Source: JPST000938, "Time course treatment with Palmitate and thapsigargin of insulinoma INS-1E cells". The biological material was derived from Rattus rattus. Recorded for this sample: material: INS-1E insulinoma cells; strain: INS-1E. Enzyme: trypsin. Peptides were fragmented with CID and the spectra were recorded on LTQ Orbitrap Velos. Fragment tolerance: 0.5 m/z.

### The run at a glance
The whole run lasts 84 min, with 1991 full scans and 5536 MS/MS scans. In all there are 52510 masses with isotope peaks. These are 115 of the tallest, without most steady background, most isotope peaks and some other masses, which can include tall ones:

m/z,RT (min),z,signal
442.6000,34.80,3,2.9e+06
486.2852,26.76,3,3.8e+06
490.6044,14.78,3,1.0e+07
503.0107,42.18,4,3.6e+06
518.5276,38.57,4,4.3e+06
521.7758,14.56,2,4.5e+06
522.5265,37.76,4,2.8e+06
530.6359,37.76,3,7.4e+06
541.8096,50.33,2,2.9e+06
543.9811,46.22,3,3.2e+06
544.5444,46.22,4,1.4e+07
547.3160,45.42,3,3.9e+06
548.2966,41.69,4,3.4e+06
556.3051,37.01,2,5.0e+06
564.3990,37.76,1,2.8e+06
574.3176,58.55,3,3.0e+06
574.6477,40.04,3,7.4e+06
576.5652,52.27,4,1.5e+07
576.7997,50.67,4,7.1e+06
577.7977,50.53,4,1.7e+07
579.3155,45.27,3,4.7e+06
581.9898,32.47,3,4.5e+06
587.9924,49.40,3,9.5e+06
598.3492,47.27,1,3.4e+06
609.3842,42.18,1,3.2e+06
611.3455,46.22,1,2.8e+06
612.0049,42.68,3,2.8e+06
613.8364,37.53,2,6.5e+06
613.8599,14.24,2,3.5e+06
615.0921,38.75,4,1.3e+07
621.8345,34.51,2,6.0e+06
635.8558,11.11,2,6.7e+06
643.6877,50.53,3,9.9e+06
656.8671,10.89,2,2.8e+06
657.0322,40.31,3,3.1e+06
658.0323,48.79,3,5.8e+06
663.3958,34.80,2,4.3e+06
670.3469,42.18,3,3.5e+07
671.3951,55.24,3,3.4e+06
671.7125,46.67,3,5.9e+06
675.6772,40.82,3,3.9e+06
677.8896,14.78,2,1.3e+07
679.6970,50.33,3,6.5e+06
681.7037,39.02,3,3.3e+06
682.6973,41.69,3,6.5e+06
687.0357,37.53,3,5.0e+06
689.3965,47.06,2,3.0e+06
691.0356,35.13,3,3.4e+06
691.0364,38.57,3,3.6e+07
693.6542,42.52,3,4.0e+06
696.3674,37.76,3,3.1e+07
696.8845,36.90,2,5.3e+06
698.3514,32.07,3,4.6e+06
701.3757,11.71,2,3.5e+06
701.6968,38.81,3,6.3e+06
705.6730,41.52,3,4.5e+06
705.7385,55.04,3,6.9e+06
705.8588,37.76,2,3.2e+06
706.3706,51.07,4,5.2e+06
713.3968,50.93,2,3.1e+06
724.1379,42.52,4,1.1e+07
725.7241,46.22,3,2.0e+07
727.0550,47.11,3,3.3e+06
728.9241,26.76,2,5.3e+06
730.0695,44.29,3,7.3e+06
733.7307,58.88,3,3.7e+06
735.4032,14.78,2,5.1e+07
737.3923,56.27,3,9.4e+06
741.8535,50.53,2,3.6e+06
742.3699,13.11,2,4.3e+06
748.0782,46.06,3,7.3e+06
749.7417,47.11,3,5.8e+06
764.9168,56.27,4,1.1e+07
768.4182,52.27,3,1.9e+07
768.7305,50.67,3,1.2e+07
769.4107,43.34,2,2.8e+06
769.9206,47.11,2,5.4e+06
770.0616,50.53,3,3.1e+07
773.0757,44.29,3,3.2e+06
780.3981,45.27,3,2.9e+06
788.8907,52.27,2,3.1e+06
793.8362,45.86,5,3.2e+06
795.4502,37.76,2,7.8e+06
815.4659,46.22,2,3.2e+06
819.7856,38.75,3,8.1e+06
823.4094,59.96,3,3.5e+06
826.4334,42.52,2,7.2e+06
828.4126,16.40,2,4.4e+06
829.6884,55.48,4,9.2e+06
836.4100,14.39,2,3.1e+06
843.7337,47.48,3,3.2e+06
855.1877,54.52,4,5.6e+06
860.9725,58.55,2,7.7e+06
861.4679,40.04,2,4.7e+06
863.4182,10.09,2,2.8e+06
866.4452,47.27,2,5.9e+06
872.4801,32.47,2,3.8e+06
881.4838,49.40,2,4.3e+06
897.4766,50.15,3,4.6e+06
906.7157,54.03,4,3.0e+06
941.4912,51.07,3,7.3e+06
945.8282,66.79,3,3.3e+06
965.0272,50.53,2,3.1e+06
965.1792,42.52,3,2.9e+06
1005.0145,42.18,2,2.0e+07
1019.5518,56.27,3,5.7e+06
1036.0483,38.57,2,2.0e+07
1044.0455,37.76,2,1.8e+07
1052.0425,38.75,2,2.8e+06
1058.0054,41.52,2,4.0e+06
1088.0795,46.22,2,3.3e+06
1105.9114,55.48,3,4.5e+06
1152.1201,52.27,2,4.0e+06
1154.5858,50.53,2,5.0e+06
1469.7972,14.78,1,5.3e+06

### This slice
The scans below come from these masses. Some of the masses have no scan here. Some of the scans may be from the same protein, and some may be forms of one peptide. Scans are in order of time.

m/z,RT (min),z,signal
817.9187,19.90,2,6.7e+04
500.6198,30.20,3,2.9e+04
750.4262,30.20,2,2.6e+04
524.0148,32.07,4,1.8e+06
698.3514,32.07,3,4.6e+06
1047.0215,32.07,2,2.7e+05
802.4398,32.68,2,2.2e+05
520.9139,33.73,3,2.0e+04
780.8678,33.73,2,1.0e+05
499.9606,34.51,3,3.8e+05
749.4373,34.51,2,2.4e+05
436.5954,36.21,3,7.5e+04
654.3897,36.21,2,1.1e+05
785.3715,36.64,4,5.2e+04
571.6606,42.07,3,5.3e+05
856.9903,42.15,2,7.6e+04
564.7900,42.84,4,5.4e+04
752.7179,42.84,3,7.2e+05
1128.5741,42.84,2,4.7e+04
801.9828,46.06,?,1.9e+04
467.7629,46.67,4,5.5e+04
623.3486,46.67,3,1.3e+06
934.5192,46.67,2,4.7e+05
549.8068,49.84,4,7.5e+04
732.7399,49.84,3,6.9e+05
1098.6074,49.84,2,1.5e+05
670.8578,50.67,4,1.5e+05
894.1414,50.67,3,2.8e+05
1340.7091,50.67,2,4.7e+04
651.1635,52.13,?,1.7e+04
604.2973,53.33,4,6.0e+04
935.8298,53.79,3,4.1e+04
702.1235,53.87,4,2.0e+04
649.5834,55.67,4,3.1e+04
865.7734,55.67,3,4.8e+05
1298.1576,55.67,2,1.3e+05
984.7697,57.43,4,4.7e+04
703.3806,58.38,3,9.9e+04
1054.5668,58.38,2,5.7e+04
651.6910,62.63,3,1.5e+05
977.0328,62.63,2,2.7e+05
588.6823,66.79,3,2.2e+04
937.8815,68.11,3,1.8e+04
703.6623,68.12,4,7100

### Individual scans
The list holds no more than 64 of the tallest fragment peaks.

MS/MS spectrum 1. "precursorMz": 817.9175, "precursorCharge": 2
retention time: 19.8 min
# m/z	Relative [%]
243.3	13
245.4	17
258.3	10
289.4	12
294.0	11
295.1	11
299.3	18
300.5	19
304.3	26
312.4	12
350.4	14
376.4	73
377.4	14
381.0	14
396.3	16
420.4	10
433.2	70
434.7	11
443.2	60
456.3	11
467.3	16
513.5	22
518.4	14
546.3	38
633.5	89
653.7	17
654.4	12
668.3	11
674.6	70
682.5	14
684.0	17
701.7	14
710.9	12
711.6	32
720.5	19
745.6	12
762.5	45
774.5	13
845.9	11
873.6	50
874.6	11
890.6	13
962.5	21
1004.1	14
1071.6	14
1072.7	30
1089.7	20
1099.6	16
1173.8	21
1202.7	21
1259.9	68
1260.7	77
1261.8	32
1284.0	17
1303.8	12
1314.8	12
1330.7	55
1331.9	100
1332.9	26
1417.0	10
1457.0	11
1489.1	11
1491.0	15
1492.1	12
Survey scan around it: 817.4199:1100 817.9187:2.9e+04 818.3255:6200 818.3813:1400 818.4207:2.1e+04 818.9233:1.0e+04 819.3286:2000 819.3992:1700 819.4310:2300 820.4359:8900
Identified fragments: y(2) 304.3 | y(3) 433.2 | y(5) 633.5 | y(6) 762.5 | y(7) 890.6 | y(9) 1089.7 | y(11) 1259.9 | b(1) 376.4 | b(3) 546.3 | b(4) 674.6 | b(5) 745.6 | b(6) 873.6 | b(10) 1331.9 | y(9)-18 1071.6 | b(10)-17 1314.8 | a(3) 518.4 | y(10) or b(9) 1202.7 | b(1) isotope 377.4 | b(6) isotope 874.6 | b(10) isotope 1332.9
Hits:
1. [iTRAQ8plex]-AGLQAQEAEEER: firm, 99%
Source protein: Nesprin-2 (Syne2, A0A8I5ZNW6, Rattus norvegicus)

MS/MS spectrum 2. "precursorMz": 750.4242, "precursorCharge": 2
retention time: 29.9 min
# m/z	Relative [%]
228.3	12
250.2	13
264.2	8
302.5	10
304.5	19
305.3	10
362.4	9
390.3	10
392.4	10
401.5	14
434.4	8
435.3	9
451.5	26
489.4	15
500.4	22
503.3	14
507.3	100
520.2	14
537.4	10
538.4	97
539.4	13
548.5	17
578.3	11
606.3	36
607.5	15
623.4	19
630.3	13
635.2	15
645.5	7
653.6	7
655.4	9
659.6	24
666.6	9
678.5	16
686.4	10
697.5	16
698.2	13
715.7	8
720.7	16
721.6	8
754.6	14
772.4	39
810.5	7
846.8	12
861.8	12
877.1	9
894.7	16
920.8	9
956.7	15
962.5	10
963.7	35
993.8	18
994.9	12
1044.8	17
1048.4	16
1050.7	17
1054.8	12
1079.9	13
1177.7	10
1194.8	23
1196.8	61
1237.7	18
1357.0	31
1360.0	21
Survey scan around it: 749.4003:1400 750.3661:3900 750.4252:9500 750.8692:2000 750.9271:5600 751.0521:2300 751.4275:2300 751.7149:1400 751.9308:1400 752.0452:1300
Identified fragments: y(1) 451.5 | y(2) 538.4 | y(3) 653.6 | y(5) 894.7 | y(6) 993.8 | b(1) 392.4 | b(2) 507.3 | b(3) 606.3 | b(6) 962.5 | y(1)-17 434.4 | b(2)-18 489.4 | a(3) 578.3 | y(2) isotope 539.4 | y(6) isotope 994.9
Hits:
1. [iTRAQ8plex]-SDVLQDSK[iTRAQ8plex]: good, 95%
Source protein: Mediator of RNA polymerase II transcription subunit 17 (Med17, D4ABU0, Rattus norvegicus)

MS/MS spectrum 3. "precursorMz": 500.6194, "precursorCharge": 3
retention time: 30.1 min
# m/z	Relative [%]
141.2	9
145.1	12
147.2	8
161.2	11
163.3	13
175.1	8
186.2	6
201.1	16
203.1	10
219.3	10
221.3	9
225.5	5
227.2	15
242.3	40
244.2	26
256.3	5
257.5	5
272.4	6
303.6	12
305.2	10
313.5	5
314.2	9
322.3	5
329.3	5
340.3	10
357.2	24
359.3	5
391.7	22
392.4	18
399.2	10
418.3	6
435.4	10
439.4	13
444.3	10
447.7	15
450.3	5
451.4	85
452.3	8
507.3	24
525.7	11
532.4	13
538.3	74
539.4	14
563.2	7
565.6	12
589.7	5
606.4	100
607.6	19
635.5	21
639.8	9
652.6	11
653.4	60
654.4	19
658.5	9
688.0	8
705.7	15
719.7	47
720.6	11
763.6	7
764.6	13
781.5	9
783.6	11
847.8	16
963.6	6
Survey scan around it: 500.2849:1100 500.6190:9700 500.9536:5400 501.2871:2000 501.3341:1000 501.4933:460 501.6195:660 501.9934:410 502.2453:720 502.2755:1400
Same neutral mass as scan 2, at another charge and at about the same time. Recurring here: scan 2's b(1), b(2), b(3), y(1), y(2) and y(3).
Identified fragments: y(1) 451.4 | y(2) 538.3 | y(3) 653.4 | y(4) 781.5 | y(4)^2+ 391.7 | b(1) 392.4 | b(2) 507.3 | b(3) 606.4 | b(4) 719.7 | b(7)^2+ 525.7 | y(3)-18 635.5 | y(1) isotope 452.3 | y(2) isotope 539.4 | y(3) isotope 654.4 | b(4) isotope 720.6
Hits:
1. [iTRAQ8plex]-SDVLQDSK[iTRAQ8plex]: firm, 99%
Source protein: Mediator of RNA polymerase II transcription subunit 17 (Med17, D4ABU0, Rattus norvegicus)

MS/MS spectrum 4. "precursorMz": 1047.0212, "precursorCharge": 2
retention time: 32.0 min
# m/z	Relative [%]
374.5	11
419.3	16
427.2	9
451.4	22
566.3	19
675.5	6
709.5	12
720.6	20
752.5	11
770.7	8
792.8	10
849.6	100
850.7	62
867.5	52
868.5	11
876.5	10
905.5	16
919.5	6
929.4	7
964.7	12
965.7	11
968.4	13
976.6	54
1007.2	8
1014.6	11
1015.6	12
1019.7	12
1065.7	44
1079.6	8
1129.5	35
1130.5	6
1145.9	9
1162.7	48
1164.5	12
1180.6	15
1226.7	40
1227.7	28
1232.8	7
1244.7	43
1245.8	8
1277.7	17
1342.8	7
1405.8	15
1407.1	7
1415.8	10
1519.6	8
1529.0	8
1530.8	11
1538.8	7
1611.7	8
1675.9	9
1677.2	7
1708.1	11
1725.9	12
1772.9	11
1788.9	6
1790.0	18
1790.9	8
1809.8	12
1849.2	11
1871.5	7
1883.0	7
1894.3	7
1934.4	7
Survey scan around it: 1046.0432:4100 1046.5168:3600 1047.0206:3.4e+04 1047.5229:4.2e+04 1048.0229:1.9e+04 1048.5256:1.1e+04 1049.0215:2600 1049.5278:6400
Identified fragments: y(1) 451.4 | y(3) 720.6 | y(4) 849.6 | y(5) 964.7 | y(6) 1079.6 | y(7) 1226.7 | b(1) 419.3 | b(2) 566.3 | b(4) 752.5 | b(5) 867.5 | b(6) 1014.6 | b(7) 1129.5 | b(8) 1244.7 | y(4) isotope 850.7 | b(5) isotope 868.5 | b(7) isotope 1130.5 | y(7) isotope 1227.7 | b(8) isotope 1245.8
Hits:
1. [iTRAQ8plex]-NFGEDM[Oxidation]DDERLK[iTRAQ8plex]: firm, 99%
Source protein: Polyadenylate-binding protein 1 (Pabpc1, Q9EPH8, Rattus norvegicus)

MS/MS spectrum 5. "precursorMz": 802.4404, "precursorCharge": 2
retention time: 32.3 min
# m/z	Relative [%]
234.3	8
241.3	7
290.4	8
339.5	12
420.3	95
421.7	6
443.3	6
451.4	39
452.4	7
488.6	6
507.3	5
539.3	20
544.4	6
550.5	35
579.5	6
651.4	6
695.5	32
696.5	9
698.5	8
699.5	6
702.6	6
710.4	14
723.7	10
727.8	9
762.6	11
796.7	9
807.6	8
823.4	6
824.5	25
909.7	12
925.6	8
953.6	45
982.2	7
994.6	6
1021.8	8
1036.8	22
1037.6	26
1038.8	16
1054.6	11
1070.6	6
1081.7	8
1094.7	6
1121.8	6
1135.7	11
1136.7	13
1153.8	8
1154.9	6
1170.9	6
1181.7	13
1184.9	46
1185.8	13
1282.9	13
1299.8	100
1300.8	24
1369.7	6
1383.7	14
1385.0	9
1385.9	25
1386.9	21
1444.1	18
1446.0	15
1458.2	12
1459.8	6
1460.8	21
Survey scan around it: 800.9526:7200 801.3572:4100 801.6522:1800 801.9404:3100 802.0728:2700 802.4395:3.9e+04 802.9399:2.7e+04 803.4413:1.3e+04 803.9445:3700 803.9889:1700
Identified fragments: y(1) 451.4 | y(2) 550.5 | y(3) 651.4 | y(5) 909.7 | y(7) 1184.9 | b(1) 420.3 | b(3) 695.5 | b(4) 824.5 | b(5) 953.6 | b(6) 1054.6 | b(7) 1153.8 | y(4)-18 762.6 | b(7)-18 1135.7 | b(7)-17 1136.7 | a(2) 539.3 | a(5) 925.6 | y(6) or b(6)-17 1037.6 | y(1) isotope 452.4 | b(3) isotope 696.5 | b(7) isotope 1154.9 | y(7) isotope 1185.8
Hits:
1. [iTRAQ8plex]-DFQEETVK[iTRAQ8plex]: firm, 99%
Source protein: La ribonucleoprotein 1, translational regulator (Larp1, A0A8I6GJC3, Rattus norvegicus)

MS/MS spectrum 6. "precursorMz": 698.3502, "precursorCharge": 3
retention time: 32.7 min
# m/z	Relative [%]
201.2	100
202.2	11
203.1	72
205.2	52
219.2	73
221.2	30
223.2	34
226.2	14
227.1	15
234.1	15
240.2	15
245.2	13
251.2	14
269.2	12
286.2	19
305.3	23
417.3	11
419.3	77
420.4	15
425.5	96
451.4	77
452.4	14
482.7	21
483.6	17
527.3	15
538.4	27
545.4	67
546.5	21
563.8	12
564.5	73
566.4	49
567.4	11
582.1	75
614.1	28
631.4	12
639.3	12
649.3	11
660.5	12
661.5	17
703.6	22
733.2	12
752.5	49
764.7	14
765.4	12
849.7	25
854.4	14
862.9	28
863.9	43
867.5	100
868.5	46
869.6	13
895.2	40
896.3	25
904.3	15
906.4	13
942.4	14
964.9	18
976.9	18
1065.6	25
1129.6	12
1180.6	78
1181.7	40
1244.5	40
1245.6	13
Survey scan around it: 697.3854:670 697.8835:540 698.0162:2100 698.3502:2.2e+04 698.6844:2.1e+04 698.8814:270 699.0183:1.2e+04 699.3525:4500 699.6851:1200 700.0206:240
The same neutral mass as scan 4, in a different charge state. Recurring here: scan 4's b(1), b(2), b(4), b(5), b(7), b(8), y(1) and y(4).
Identified fragments: y(1) 451.4 | y(1)^2+ 226.2 | y(2) 564.5 | y(4) 849.7 | y(4)^2+ 425.5 | y(7)^2+ 614.1 | y(10)^2+ 764.7 | b(1) 419.3 | b(2) 566.4 | b(4) 752.5 | b(5) 867.5 | b(7) 1129.6 | b(8) 1244.5 | b(10)^2+ 765.4 | a(2) 538.4 | b(1) isotope 420.4 | y(1) isotope 452.4 | b(2) isotope 567.4 | b(5) isotope 868.5 | b(8) isotope 1245.6
Hits:
1. [iTRAQ8plex]-NFGEDM[Oxidation]DDERLK[iTRAQ8plex]: firm, 99%
Source protein: Polyadenylate-binding protein 1 (Pabpc1, Q9EPH8, Rattus norvegicus)

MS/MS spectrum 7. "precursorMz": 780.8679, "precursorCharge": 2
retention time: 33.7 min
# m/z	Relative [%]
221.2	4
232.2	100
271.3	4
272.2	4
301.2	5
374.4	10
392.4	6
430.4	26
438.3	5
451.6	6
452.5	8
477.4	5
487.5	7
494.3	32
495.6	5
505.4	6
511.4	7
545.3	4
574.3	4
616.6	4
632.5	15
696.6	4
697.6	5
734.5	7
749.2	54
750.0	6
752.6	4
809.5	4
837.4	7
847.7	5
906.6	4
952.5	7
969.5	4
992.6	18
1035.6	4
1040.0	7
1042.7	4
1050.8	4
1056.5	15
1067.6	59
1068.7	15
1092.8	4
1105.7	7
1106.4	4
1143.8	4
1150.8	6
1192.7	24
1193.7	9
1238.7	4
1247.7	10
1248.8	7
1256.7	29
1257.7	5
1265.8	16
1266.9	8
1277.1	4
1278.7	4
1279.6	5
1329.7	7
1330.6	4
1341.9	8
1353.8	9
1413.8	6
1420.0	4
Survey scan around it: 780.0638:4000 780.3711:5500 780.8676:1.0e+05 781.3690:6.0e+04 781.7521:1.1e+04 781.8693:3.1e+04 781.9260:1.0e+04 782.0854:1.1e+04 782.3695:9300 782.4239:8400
Identified fragments: y(2) 232.2 | y(4) 494.3 | y(7) 809.5 | y(8) 969.5 | y(9) 1056.5 | b(1) 392.4 | b(2) 505.4 | b(4) 752.6 | b(7) 1067.6 | b(9) 1329.7 | b(2)-18 487.5 | b(4)-18 734.5 | a(2) 477.4 | b(7) isotope 1068.7 | b(9) isotope 1330.6
Hits:
1. [iTRAQ8plex]-SLSC[Carbamidomethyl]LSDM[Oxidation]DGR: firm, 99%
Source protein: Protein phosphatase 1 regulatory subunit (Ppp1r3d, D3ZZ26, Rattus norvegicus)

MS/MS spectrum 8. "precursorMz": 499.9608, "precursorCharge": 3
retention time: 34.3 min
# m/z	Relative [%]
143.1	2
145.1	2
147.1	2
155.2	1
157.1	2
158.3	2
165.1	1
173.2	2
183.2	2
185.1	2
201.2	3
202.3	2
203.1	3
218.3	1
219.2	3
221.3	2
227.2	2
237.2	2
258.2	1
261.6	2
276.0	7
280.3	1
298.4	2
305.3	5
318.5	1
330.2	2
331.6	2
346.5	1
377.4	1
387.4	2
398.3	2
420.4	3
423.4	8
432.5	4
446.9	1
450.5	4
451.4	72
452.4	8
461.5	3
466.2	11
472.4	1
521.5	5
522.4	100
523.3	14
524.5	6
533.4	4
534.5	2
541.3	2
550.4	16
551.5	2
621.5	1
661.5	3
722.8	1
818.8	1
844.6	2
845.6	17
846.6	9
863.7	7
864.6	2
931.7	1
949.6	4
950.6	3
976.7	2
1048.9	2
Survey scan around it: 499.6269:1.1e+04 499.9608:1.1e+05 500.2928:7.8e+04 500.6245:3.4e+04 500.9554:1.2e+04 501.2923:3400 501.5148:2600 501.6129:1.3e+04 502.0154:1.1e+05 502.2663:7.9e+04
Identified fragments: y(1) 451.4 | y(2) 522.4 | b(1) 420.4 | b(2) 533.4 | b(3) 661.5 | b(5) 863.7 | b(5)^2+ 432.5 | b(6) 976.7 | b(5)-18 845.6 | b(5)-18^2+ 423.4 | y(1) isotope 452.4 | y(2) isotope 523.3 | b(2) isotope 534.5 | b(5)-18 isotope 846.6 | b(5) isotope 864.6
Hits:
1. [iTRAQ8plex]-DIQDSIAK[iTRAQ8plex]: firm, 99%
Source protein: Nesprin-2 (Syne2, A0A8I5ZNW6, Rattus norvegicus)

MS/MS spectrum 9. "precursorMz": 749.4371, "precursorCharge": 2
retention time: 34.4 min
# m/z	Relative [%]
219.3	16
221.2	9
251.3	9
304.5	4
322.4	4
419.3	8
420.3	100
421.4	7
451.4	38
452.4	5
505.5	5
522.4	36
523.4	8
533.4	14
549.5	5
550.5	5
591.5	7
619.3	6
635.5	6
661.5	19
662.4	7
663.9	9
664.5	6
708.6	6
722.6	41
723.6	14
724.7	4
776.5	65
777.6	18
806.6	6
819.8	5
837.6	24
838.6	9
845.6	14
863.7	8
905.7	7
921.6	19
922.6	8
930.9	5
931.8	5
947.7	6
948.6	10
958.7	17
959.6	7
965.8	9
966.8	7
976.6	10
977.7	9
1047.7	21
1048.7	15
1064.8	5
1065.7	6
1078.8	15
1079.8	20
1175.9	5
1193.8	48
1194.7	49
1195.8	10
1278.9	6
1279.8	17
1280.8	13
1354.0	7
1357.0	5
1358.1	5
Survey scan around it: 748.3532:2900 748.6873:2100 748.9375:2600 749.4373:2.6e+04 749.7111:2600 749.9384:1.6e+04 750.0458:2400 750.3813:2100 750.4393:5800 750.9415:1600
The same neutral mass as scan 8, at another charge and at about the same time. Shared peaks include that scan's b(1), b(2), b(3), b(5), b(6), y(1) and y(2).
Identified fragments: y(1) 451.4 | y(2) 522.4 | y(3) 635.5 | y(4) 722.6 | y(5) 837.6 | y(5)^2+ 419.3 | y(6) 965.8 | y(7) 1078.8 | b(1) 420.3 | b(2) 533.4 | b(3) 661.5 | b(4) 776.5 | b(5) 863.7 | b(6) 976.6 | b(7) 1047.7 | y(6)-18 947.7 | b(5)-18 845.6 | b(6)-18 958.7 | y(6)-17 or a(6) 948.6 | b(1) isotope 421.4 | y(1) isotope 452.4 | y(2) isotope 523.4 | b(3) isotope 662.4 | y(4) isotope 723.6 | b(4) isotope 777.6 | y(5) isotope 838.6 | y(6) isotope 966.8 | b(7) isotope 1048.7
Hits:
1. [iTRAQ8plex]-DIQDSIAK[iTRAQ8plex]: firm, 99%
Source protein: Nesprin-2 (Syne2, A0A8I5ZNW6, Rattus norvegicus)

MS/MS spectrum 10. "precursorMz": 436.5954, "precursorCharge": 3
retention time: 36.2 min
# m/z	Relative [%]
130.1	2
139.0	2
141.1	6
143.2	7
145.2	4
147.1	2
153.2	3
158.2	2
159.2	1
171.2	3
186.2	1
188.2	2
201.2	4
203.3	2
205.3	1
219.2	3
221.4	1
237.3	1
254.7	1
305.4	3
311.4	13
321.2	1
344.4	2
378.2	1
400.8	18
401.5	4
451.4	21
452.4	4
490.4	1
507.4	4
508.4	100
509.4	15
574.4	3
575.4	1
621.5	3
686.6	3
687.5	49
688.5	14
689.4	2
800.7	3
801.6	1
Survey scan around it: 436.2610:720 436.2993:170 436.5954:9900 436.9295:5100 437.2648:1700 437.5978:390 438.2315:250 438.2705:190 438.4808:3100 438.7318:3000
Identified fragments: y(1) 451.4 | y(2) 508.4 | y(3) 621.5 | y(3)^2+ 311.4 | b(5) 687.5 | b(6) 800.7 | b(6)^2+ 400.8 | y(1) isotope 452.4 | y(2) isotope 509.4 | b(5) isotope 688.5 | b(6) isotope 801.6
Hits:
1. [Acetyl]-FNIRNIGK[iTRAQ8plex]: good, 85%
2. another sequence or form: speculative, 15%
Source protein: Small ribosomal subunit protein eS1 (Rps3a, P49242, Rattus norvegicus)

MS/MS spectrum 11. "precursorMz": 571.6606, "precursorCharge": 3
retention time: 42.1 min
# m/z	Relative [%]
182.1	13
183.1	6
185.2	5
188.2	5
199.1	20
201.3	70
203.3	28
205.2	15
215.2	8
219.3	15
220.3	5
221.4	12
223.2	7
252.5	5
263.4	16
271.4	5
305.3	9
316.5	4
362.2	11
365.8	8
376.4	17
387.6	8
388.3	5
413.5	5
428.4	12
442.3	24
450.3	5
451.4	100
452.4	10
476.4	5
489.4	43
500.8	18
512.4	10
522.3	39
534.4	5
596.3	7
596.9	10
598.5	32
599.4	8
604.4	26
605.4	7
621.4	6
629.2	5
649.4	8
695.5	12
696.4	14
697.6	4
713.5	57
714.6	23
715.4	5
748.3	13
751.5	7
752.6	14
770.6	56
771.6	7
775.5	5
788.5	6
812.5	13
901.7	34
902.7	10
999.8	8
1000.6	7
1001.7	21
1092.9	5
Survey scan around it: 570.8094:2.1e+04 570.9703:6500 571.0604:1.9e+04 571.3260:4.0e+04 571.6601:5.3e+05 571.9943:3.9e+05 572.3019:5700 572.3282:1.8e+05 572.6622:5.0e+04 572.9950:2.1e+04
Identified fragments: y(1) 451.4 | y(2) 598.5 | y(3) 713.5 | y(4) 812.5 | b(1) 376.4 | b(2) 489.4 | b(3) 604.4 | b(5) 788.5 | b(6) 901.7 | b(7)^2+ 500.8 | y(3)-18 695.5 | y(3)-17 696.4 | b(6)-18^2+ 442.3 | y(1) isotope 452.4 | y(2) isotope 599.4 | b(3) isotope 605.4 | y(3)-17 isotope 697.6 | y(3) isotope 714.6 | b(6) isotope 902.7
Hits:
1. [iTRAQ8plex]-AIDPSLVDM[Oxidation]K[iTRAQ8plex]: firm, 99%
Source protein: Calmin (Clmn, A0A8I5ZQ75, Rattus norvegicus)

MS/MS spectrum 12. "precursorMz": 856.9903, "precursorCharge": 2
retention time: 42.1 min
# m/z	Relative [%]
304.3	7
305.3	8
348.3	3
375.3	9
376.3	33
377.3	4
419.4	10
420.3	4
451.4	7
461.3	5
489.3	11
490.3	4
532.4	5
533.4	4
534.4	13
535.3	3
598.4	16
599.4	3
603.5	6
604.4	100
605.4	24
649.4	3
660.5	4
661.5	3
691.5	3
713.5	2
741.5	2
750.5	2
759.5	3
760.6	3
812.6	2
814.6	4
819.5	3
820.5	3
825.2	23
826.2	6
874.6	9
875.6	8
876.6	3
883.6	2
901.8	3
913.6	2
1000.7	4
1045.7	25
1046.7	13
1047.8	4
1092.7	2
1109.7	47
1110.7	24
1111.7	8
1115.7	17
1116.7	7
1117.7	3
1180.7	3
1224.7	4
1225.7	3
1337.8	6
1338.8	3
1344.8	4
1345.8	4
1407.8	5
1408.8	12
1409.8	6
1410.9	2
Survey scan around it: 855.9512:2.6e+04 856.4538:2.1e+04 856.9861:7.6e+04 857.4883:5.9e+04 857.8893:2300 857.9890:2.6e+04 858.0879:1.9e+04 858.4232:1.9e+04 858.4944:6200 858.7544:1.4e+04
Same neutral mass as scan 11, at another charge and at about the same time. The peaks in common include scan 11's b(1), b(2), b(3), y(1), y(2), y(3) and y(4).
Identified fragments: y(1) 451.4 | y(2) 598.4 | y(3) 713.5 | y(4) 812.6 | y(7) 1109.7 | y(8) 1224.7 | y(9) 1337.8 | b(1) 376.3 | b(2) 489.3 | b(3) 604.4 | b(7) 1000.7 | b(8) 1115.7 | y(7)-17 1092.7 | b(6)-18 883.6 | a(1) 348.3 | b(1) isotope 377.3 | b(2) isotope 490.3 | y(2) isotope 599.4 | b(3) isotope 605.4 | y(7) isotope 1110.7 | b(8) isotope 1116.7 | y(8) isotope 1225.7 | y(9) isotope 1338.8
Hits:
1. [iTRAQ8plex]-AIDPSLVDM[Oxidation]K[iTRAQ8plex]: firm, 99%
Source protein: Calmin (Clmn, A0A8I5ZQ75, Rattus norvegicus)

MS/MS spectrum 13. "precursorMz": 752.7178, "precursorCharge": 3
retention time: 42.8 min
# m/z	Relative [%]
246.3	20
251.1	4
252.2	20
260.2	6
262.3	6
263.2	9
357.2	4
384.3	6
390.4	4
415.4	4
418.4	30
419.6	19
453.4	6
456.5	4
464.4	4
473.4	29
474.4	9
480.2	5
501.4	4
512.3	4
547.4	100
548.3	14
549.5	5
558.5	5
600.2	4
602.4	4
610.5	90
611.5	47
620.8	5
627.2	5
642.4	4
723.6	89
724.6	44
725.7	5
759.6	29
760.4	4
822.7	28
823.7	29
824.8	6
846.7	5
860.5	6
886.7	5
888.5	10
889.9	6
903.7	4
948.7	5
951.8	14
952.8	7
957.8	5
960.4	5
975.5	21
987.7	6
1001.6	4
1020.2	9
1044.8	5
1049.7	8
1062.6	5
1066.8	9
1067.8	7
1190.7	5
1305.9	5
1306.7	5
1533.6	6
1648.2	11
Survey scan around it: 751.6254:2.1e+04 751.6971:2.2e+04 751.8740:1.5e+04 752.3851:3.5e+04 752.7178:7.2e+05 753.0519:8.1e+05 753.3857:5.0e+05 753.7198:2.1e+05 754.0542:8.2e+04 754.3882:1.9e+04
Identified fragments: y(2) 246.3 | y(4) 473.4 | y(5) 610.5 | y(6) 723.6 | y(7) 822.7 | y(8) 951.8 | y(9) 1066.8 | b(1) 418.4 | b(2) 547.4 | b(4) 759.6 | b(6) 975.5 | b(7) 1062.6 | b(8) 1190.7 | b(9) 1305.9 | y(4)-17 456.5 | y(9)-17 1049.7 | a(1) 390.4 | y(4) isotope 474.4 | b(2) isotope 548.3 | y(5) isotope 611.5 | y(6) isotope 724.6 | y(8) isotope 952.8 | y(9) isotope 1067.8
Hits:
1. [iTRAQ8plex]-IEPDSESQDEVIHNIAR: firm, 99%
Source protein: BH3-interacting domain death agonist (Bid, Q9JLT6, Rattus norvegicus)

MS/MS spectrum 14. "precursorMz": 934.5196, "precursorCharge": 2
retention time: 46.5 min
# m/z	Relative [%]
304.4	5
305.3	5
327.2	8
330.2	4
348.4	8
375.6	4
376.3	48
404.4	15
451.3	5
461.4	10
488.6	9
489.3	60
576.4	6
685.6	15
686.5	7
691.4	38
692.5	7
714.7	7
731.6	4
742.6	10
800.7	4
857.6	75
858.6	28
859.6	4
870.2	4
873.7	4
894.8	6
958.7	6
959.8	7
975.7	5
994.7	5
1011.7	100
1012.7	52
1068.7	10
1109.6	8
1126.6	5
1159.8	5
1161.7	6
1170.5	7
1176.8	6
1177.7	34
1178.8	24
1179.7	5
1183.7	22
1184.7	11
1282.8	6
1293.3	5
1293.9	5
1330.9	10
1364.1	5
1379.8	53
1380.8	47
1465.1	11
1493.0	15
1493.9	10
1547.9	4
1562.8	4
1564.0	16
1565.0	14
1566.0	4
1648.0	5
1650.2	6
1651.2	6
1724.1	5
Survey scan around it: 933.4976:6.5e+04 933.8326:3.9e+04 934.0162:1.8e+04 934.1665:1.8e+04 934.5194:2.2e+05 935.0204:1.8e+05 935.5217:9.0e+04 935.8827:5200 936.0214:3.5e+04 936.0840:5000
Identified fragments: y(1) 451.3 | y(3) 685.6 | y(4) 800.7 | y(6) 1011.7 | y(7) 1126.6 | y(9) 1282.8 | y(10) 1379.8 | y(11) 1493.0 | b(1) 376.3 | b(2) 489.3 | b(5) 742.6 | b(6) 857.6 | b(8) 1068.7 | b(9) 1183.7 | b(10) 1330.9 | y(6)-17 994.7 | y(7)-17 1109.6 | a(1) 348.4 | a(2) 461.4 | a(5) 714.7 | y(3) isotope 686.5 | b(6) isotope 858.6 | y(6) isotope 1012.7 | b(9) isotope 1184.7 | y(10) isotope 1380.8 | y(11) isotope 1493.9
Hits:
1. [iTRAQ8plex]-ALPGVDPNDFSK[iTRAQ8plex]: firm, 99%
Source protein: Proteasome activator complex subunit 4 (Psme4, A0A0G2KAX0, Rattus norvegicus)

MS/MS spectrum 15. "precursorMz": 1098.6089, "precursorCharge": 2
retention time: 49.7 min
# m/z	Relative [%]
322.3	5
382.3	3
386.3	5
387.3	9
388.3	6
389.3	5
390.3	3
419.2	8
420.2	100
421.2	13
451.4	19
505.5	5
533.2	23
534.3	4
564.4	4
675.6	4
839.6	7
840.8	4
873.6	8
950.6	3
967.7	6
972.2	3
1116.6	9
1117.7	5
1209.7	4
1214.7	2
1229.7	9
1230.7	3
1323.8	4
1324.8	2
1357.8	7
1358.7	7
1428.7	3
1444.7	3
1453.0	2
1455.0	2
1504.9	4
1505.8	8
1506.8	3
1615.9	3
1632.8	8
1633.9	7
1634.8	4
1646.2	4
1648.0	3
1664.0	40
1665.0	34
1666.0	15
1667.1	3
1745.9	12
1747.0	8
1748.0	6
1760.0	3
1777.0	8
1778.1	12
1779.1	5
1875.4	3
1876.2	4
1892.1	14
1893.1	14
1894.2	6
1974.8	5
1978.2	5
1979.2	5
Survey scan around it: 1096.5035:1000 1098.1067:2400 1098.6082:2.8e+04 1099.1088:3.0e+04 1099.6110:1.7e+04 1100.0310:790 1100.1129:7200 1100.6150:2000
Identified fragments: y(1) 451.4 | y(2) 564.4 | y(4) 839.6 | y(5) 967.7 | y(7) 1209.7 | y(8) 1323.8 | y(11) 1664.0 | y(12) 1777.0 | b(1) 420.2 | b(2) 533.2 | b(5) 873.6 | b(7) 1116.6 | b(8) 1229.7 | b(9) 1357.8 | b(10) 1504.9 | b(11) 1632.8 | b(12) 1745.9 | y(3)-17 675.6 | y(5)-17 950.6 | y(12)-17 1760.0 | b(11)-17 1615.9 | a(2) 505.5 | b(1) isotope 421.2 | b(2) isotope 534.3 | b(7) isotope 1117.7 | b(8) isotope 1230.7 | y(8) isotope 1324.8 | b(9) isotope 1358.7 | b(11) isotope 1633.9 | y(11) isotope 1665.0 | b(12) isotope 1747.0
Hits:
1. [iTRAQ8plex]-DIPNENELQFQIK[iTRAQ8plex]: firm, 99%
Source protein: AP-2 complex subunit beta (Ap2b1, P62944, Rattus norvegicus)

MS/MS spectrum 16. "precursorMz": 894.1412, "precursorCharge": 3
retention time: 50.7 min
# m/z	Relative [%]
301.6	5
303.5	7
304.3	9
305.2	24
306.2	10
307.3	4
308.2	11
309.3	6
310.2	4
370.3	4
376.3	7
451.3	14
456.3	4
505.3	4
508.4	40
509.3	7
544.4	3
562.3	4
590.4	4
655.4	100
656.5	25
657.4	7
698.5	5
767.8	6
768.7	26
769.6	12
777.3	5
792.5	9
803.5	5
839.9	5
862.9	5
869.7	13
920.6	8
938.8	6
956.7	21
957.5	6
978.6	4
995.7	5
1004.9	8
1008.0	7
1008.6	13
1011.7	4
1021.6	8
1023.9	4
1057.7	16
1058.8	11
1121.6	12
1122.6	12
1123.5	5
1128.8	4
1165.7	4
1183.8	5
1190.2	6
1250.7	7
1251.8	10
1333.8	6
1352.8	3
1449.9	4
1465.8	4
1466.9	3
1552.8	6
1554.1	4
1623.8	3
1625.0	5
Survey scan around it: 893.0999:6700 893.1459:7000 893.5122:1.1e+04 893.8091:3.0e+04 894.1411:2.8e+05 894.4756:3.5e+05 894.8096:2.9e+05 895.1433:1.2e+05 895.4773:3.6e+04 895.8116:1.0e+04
Identified fragments: y(1) 451.3 | y(2) 508.4 | y(3) 655.4 | y(4) 768.7 | y(5) 869.7 | y(6) 956.7 | y(7) 1057.7 | y(8) 1128.8 | b(1) 376.3 | b(3) 590.4 | b(5) 792.5 | b(7) 1008.6 | b(8) 1121.6 | b(9) 1250.7 | b(11) 1465.8 | b(12) 1552.8 | b(13) 1623.8 | b(10)-18 1333.8 | b(13)-18^2+ 803.5 | y(2) isotope 509.3 | y(3) isotope 656.5 | y(4) isotope 769.6 | y(6) isotope 957.5 | y(7) isotope 1058.8 | b(11) isotope 1466.9
Hits:
1. [iTRAQ8plex]-ATLSDSEIETNSATSTIFGK[iTRAQ8plex]: firm, 99%
Source protein: MAP kinase-activating death domain protein (Madd, O08873, Rattus norvegicus)

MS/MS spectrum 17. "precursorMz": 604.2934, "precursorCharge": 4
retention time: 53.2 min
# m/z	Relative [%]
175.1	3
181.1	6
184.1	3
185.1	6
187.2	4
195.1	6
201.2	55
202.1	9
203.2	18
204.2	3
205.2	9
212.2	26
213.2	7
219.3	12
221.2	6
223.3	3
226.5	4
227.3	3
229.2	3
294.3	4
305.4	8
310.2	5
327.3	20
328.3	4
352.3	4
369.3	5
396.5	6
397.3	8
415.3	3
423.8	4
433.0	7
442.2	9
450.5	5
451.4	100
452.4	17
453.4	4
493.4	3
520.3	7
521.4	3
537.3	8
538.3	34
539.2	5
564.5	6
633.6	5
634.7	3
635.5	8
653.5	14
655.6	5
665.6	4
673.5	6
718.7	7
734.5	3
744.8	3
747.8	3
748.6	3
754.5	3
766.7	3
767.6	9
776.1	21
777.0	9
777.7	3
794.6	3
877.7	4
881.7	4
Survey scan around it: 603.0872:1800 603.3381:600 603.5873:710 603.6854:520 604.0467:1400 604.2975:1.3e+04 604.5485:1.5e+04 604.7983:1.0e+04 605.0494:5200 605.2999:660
Identified fragments: no assignments
Hits: no reliable match

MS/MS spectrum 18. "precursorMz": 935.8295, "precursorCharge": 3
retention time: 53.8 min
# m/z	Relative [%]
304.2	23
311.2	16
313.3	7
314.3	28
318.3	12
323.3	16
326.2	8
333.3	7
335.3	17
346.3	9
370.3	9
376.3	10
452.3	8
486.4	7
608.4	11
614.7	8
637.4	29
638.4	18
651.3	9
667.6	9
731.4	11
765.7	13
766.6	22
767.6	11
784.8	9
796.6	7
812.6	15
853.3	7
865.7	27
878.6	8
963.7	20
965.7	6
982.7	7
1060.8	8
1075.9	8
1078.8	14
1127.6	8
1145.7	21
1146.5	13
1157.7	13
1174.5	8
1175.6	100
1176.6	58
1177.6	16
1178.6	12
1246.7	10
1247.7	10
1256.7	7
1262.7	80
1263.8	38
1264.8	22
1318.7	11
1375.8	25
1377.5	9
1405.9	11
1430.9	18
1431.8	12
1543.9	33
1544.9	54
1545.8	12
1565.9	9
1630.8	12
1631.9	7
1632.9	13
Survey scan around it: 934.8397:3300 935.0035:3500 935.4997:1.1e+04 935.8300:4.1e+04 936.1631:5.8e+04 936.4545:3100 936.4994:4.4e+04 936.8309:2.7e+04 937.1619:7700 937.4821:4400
Identified fragments: y(3) 637.4 | y(4) 766.6 | y(5) 865.7 | y(7) 1078.8 | y(8) 1175.6 | y(9) 1262.7 | y(10) 1375.8 | b(1) 376.3 | b(4) 667.6 | b(5) 796.6 | b(7) 982.7 | b(8) 1145.7 | b(9) 1246.7 | b(11) 1430.9 | b(12) 1543.9 | b(13) 1630.8 | y(7)-18 1060.8 | y(8)-18 1157.7 | b(8)-18 1127.6 | y(4) isotope 767.6 | b(8) isotope 1146.5 | y(8) isotope 1176.6 | b(9) isotope 1247.7 | y(9) isotope 1263.8 | b(11) isotope 1431.8 | b(13) isotope 1631.9
Hits:
1. [iTRAQ8plex]-AGFSEEGYTALISPNVVEGEK[iTRAQ8plex]: firm, 99%
Source protein: Cadherin-4 (Cdh4, A0A0G2K728, Rattus norvegicus)

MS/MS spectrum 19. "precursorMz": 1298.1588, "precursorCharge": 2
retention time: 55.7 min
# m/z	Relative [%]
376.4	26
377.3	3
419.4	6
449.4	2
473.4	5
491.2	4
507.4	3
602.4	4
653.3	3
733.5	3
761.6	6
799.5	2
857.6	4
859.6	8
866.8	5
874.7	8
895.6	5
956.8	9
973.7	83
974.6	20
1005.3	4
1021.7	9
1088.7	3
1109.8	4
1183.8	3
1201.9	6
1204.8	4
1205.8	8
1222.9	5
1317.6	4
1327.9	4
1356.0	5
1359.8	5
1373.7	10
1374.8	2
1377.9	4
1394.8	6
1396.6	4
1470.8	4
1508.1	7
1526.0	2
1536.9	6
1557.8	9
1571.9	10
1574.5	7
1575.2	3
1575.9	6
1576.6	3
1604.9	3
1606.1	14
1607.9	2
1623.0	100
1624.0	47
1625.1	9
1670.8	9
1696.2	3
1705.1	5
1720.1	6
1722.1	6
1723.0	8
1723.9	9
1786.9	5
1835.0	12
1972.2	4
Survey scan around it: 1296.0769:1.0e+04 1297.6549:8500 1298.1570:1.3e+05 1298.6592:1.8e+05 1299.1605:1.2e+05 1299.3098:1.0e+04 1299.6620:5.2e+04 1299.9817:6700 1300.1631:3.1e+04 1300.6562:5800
Identified fragments: y(4) 473.4 | y(9) 973.7 | y(10) 1088.7 | y(11) 1201.9 | y(13) 1373.7 | y(17) 1835.0 | b(1) 376.4 | b(5) 761.6 | b(6) 874.7 | b(7) 1021.7 | b(9) 1222.9 | b(11) 1394.8 | b(12) 1508.1 | b(13) 1623.0 | b(14) 1720.1 | y(8)-17 859.6 | y(11)-18 1183.8 | y(14)-17 1470.8 | y(15)-17 1557.8 | b(6)-17 857.6 | b(9)-18 1204.8 | b(9)-17 1205.8 | b(11)-17 1377.9 | b(13)-18 1604.9 | b(13)-17 1606.1 | a(2) 419.4 | a(5) 733.5 | b(1) isotope 377.3 | y(9) isotope 974.6 | y(13) isotope 1374.8 | b(13) isotope 1624.0
Hits:
1. [iTRAQ8plex]-AASNIIFSNGDLDPW[Dioxidation]AGGGIQR: good, 85%
2. another sequence or form: speculative, 15%
Source protein: Dipeptidyl peptidase 2 (Dpp7, Q9EPB1, Rattus norvegicus)

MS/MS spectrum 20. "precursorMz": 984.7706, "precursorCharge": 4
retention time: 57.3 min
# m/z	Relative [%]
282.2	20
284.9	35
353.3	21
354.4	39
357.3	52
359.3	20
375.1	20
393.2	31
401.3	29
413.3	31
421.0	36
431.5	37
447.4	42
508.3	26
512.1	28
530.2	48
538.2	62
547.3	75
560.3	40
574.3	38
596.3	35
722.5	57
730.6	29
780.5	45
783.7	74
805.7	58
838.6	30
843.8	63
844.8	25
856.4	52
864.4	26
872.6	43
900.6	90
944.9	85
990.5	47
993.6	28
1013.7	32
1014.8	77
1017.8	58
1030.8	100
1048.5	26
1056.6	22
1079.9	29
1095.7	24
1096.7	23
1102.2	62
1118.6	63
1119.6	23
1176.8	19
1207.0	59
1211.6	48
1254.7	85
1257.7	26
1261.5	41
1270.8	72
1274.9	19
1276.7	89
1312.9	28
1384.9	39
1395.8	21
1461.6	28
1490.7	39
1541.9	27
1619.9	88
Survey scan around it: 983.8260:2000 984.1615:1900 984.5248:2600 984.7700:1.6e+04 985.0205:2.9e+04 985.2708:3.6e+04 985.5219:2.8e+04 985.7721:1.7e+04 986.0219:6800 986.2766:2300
Identified fragments: no assignments
Hits: unidentified

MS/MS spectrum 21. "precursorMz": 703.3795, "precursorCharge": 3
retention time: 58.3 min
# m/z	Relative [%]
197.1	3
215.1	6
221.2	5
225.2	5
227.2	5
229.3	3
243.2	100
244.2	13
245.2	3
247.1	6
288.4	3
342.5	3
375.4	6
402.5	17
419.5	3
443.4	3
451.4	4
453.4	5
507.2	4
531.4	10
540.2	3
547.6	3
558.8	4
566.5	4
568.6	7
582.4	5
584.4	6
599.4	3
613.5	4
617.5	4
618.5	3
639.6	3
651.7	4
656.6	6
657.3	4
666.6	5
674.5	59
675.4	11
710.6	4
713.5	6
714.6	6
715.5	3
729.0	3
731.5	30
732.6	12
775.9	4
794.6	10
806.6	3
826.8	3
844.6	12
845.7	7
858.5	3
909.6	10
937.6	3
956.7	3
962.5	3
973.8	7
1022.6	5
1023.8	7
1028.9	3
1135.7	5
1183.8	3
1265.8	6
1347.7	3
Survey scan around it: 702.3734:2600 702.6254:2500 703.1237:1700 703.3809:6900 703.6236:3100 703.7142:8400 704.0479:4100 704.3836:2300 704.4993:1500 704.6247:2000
Identified fragments: y(2) 288.4 | y(3) 402.5 | y(5) 617.5 | y(6) 674.5 | y(7) 731.5 | y(8) 844.6 | b(2) 566.5 | b(4) 794.6 | b(5) 909.6 | b(6) 1022.6 | b(7) 1135.7 | y(5)-18 599.4 | y(6)-18 656.6 | y(7)-18 713.5 | y(9)-17 956.7 | y(6) isotope 675.4 | y(7) isotope 732.6
Hits:
1. [iTRAQ8plex]-NFEVDLLEIGGSQNLR: firm, 99%
Source protein: ADP-ribosylation factor like GTPase 10 (Arl10, A0A8I6AS90, Rattus norvegicus)

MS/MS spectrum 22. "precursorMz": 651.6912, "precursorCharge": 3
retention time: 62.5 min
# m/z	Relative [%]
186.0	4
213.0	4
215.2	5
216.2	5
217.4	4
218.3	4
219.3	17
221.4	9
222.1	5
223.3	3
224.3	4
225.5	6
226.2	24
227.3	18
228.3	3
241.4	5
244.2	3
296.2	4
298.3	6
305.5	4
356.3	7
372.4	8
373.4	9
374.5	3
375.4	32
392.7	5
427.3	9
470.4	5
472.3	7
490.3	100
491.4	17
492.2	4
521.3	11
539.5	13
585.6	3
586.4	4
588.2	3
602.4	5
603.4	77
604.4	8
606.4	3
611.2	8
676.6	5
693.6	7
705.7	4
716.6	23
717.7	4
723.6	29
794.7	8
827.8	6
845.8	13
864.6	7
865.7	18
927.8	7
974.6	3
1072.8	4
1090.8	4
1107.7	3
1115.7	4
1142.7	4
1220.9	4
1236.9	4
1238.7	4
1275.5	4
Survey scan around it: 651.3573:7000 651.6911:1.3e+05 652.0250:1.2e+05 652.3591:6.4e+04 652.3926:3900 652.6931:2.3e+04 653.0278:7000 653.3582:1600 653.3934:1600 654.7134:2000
Identified fragments: y(3) 375.4 | y(4) 490.3 | y(5) 603.4 | y(6) 716.6 | y(7) 845.8 | y(8) 974.6 | b(2) 539.5 | b(4) 723.6 | b(5) 794.7 | b(6) 865.7 | y(5)-17 586.4 | y(10)-17 1142.7 | y(4) isotope 491.4 | y(5) isotope 604.4 | y(6) isotope 717.7
Hits:
1. [iTRAQ8plex]-SFLAAANEEILDSLR: firm, 99%
Source protein: Bromodomain PHD finger transcription factor (Bptf, A0A8I5ZVH2, Rattus norvegicus)

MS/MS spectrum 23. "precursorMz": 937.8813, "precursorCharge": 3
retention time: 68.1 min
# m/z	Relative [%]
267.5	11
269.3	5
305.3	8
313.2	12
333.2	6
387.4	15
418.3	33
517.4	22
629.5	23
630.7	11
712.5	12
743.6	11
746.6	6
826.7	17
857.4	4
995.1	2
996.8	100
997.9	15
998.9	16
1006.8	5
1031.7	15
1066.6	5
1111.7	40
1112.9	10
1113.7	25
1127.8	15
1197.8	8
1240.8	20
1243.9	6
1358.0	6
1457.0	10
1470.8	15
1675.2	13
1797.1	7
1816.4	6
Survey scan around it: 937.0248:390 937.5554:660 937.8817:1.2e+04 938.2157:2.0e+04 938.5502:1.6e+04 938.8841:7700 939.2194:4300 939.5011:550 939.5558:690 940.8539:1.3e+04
Identified fragments: y(3) 387.4 | y(6) 712.5 | y(8) 826.7 | y(10) 996.8 | y(11) 1111.7 | y(22)^2+ 1197.8 | b(1) 418.3 | b(2) 517.4 | b(4) 743.6 | b(13) 1816.4 | b(10)-17 1457.0 | y(10) isotope 997.9 | y(11) isotope 1112.9
Hits:
1. [iTRAQ8plex]-IVILPDYLEIARDGLGGLPDIVR: good, 90%
Source protein: Ubiquitin carboxyl-terminal hydrolase (Usp5, A6ILL7, Rattus norvegicus)

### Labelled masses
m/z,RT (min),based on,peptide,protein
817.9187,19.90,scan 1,[iTRAQ8plex]-AGLQAQEAEEER,Syne2
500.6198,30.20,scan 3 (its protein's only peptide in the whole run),[iTRAQ8plex]-SDVLQDSK[iTRAQ8plex],Med17 (rests on one peptide)
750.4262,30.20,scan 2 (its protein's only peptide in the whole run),[iTRAQ8plex]-SDVLQDSK[iTRAQ8plex],Med17 (rests on one peptide)
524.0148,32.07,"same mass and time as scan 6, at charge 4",[iTRAQ8plex]-NFGEDM[Oxidation]DDERLK[iTRAQ8plex],Pabpc1
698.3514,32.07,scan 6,[iTRAQ8plex]-NFGEDM[Oxidation]DDERLK[iTRAQ8plex],Pabpc1
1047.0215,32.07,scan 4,[iTRAQ8plex]-NFGEDM[Oxidation]DDERLK[iTRAQ8plex],Pabpc1
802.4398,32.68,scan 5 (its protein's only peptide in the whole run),[iTRAQ8plex]-DFQEETVK[iTRAQ8plex],Larp1 (rests on one peptide)
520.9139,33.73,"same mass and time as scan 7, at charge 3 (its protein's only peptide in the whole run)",[iTRAQ8plex]-SLSC[Carbamidomethyl]LSDM[Oxidation]DGR,Ppp1r3d (rests on one peptide)
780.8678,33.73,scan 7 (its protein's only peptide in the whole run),[iTRAQ8plex]-SLSC[Carbamidomethyl]LSDM[Oxidation]DGR,Ppp1r3d (rests on one peptide)
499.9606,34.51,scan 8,[iTRAQ8plex]-DIQDSIAK[iTRAQ8plex],Syne2
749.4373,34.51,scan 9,[iTRAQ8plex]-DIQDSIAK[iTRAQ8plex],Syne2
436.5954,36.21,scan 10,[Acetyl]-FNIRNIGK[iTRAQ8plex],Rps3a
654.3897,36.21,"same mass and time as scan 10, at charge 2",[Acetyl]-FNIRNIGK[iTRAQ8plex],Rps3a
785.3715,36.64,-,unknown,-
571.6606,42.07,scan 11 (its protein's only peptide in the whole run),[iTRAQ8plex]-AIDPSLVDM[Oxidation]K[iTRAQ8plex],Clmn (rests on one peptide)
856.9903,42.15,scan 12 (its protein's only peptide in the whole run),[iTRAQ8plex]-AIDPSLVDM[Oxidation]K[iTRAQ8plex],Clmn (rests on one peptide)
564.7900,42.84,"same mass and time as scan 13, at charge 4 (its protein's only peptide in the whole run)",[iTRAQ8plex]-IEPDSESQDEVIHNIAR,Bid (rests on one peptide)
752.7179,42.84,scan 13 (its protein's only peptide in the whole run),[iTRAQ8plex]-IEPDSESQDEVIHNIAR,Bid (rests on one peptide)
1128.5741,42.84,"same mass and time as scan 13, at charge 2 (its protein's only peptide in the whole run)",[iTRAQ8plex]-IEPDSESQDEVIHNIAR,Bid (rests on one peptide)
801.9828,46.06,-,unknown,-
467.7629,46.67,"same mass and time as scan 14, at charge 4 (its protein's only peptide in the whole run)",[iTRAQ8plex]-ALPGVDPNDFSK[iTRAQ8plex],Psme4 (rests on one peptide)
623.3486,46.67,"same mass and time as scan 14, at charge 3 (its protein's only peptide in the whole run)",[iTRAQ8plex]-ALPGVDPNDFSK[iTRAQ8plex],Psme4 (rests on one peptide)
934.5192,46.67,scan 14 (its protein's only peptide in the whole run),[iTRAQ8plex]-ALPGVDPNDFSK[iTRAQ8plex],Psme4 (rests on one peptide)
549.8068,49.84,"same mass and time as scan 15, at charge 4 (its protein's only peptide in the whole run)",[iTRAQ8plex]-DIPNENELQFQIK[iTRAQ8plex],Ap2b1 (rests on one peptide)
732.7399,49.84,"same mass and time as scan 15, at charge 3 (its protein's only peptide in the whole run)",[iTRAQ8plex]-DIPNENELQFQIK[iTRAQ8plex],Ap2b1 (rests on one peptide)
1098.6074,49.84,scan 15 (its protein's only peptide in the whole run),[iTRAQ8plex]-DIPNENELQFQIK[iTRAQ8plex],Ap2b1 (rests on one peptide)
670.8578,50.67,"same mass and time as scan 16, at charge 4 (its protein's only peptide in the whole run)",[iTRAQ8plex]-ATLSDSEIETNSATSTIFGK[iTRAQ8plex],Madd (rests on one peptide)
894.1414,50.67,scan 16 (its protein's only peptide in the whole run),[iTRAQ8plex]-ATLSDSEIETNSATSTIFGK[iTRAQ8plex],Madd (rests on one peptide)
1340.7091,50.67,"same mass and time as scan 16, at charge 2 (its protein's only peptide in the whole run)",[iTRAQ8plex]-ATLSDSEIETNSATSTIFGK[iTRAQ8plex],Madd (rests on one peptide)
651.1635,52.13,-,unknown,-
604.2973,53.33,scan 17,unknown,-
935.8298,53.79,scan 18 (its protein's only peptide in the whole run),[iTRAQ8plex]-AGFSEEGYTALISPNVVEGEK[iTRAQ8plex],Cdh4 (rests on one peptide)
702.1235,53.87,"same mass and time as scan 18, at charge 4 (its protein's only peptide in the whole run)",[iTRAQ8plex]-AGFSEEGYTALISPNVVEGEK[iTRAQ8plex],Cdh4 (rests on one peptide)
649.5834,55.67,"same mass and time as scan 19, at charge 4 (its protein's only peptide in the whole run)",[iTRAQ8plex]-AASNIIFSNGDLDPW[Dioxidation]AGGGIQR,Dpp7 (rests on one peptide)
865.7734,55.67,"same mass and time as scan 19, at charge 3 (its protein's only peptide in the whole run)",[iTRAQ8plex]-AASNIIFSNGDLDPW[Dioxidation]AGGGIQR,Dpp7 (rests on one peptide)
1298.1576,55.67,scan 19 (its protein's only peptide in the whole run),[iTRAQ8plex]-AASNIIFSNGDLDPW[Dioxidation]AGGGIQR,Dpp7 (rests on one peptide)
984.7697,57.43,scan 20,unknown,-
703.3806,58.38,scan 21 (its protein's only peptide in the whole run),[iTRAQ8plex]-NFEVDLLEIGGSQNLR,Arl10 (rests on one peptide)
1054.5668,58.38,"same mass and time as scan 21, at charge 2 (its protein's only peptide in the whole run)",[iTRAQ8plex]-NFEVDLLEIGGSQNLR,Arl10 (rests on one peptide)
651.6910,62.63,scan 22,[iTRAQ8plex]-SFLAAANEEILDSLR,Bptf
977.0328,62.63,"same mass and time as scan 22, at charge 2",[iTRAQ8plex]-SFLAAANEEILDSLR,Bptf
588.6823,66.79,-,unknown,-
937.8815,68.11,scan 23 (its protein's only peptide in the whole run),[iTRAQ8plex]-IVILPDYLEIARDGLGGLPDIVR,Usp5 (rests on one peptide)
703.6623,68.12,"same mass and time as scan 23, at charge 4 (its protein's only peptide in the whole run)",[iTRAQ8plex]-IVILPDYLEIARDGLGGLPDIVR,Usp5 (rests on one peptide)

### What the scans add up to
- Scans 1, 8 and 9: 2 peptides of Nesprin-2 (Syne2, A0A8I5ZNW6, Rattus norvegicus). These scans cover residues 1271-1278 and 3349-3360 of its 6900 residues.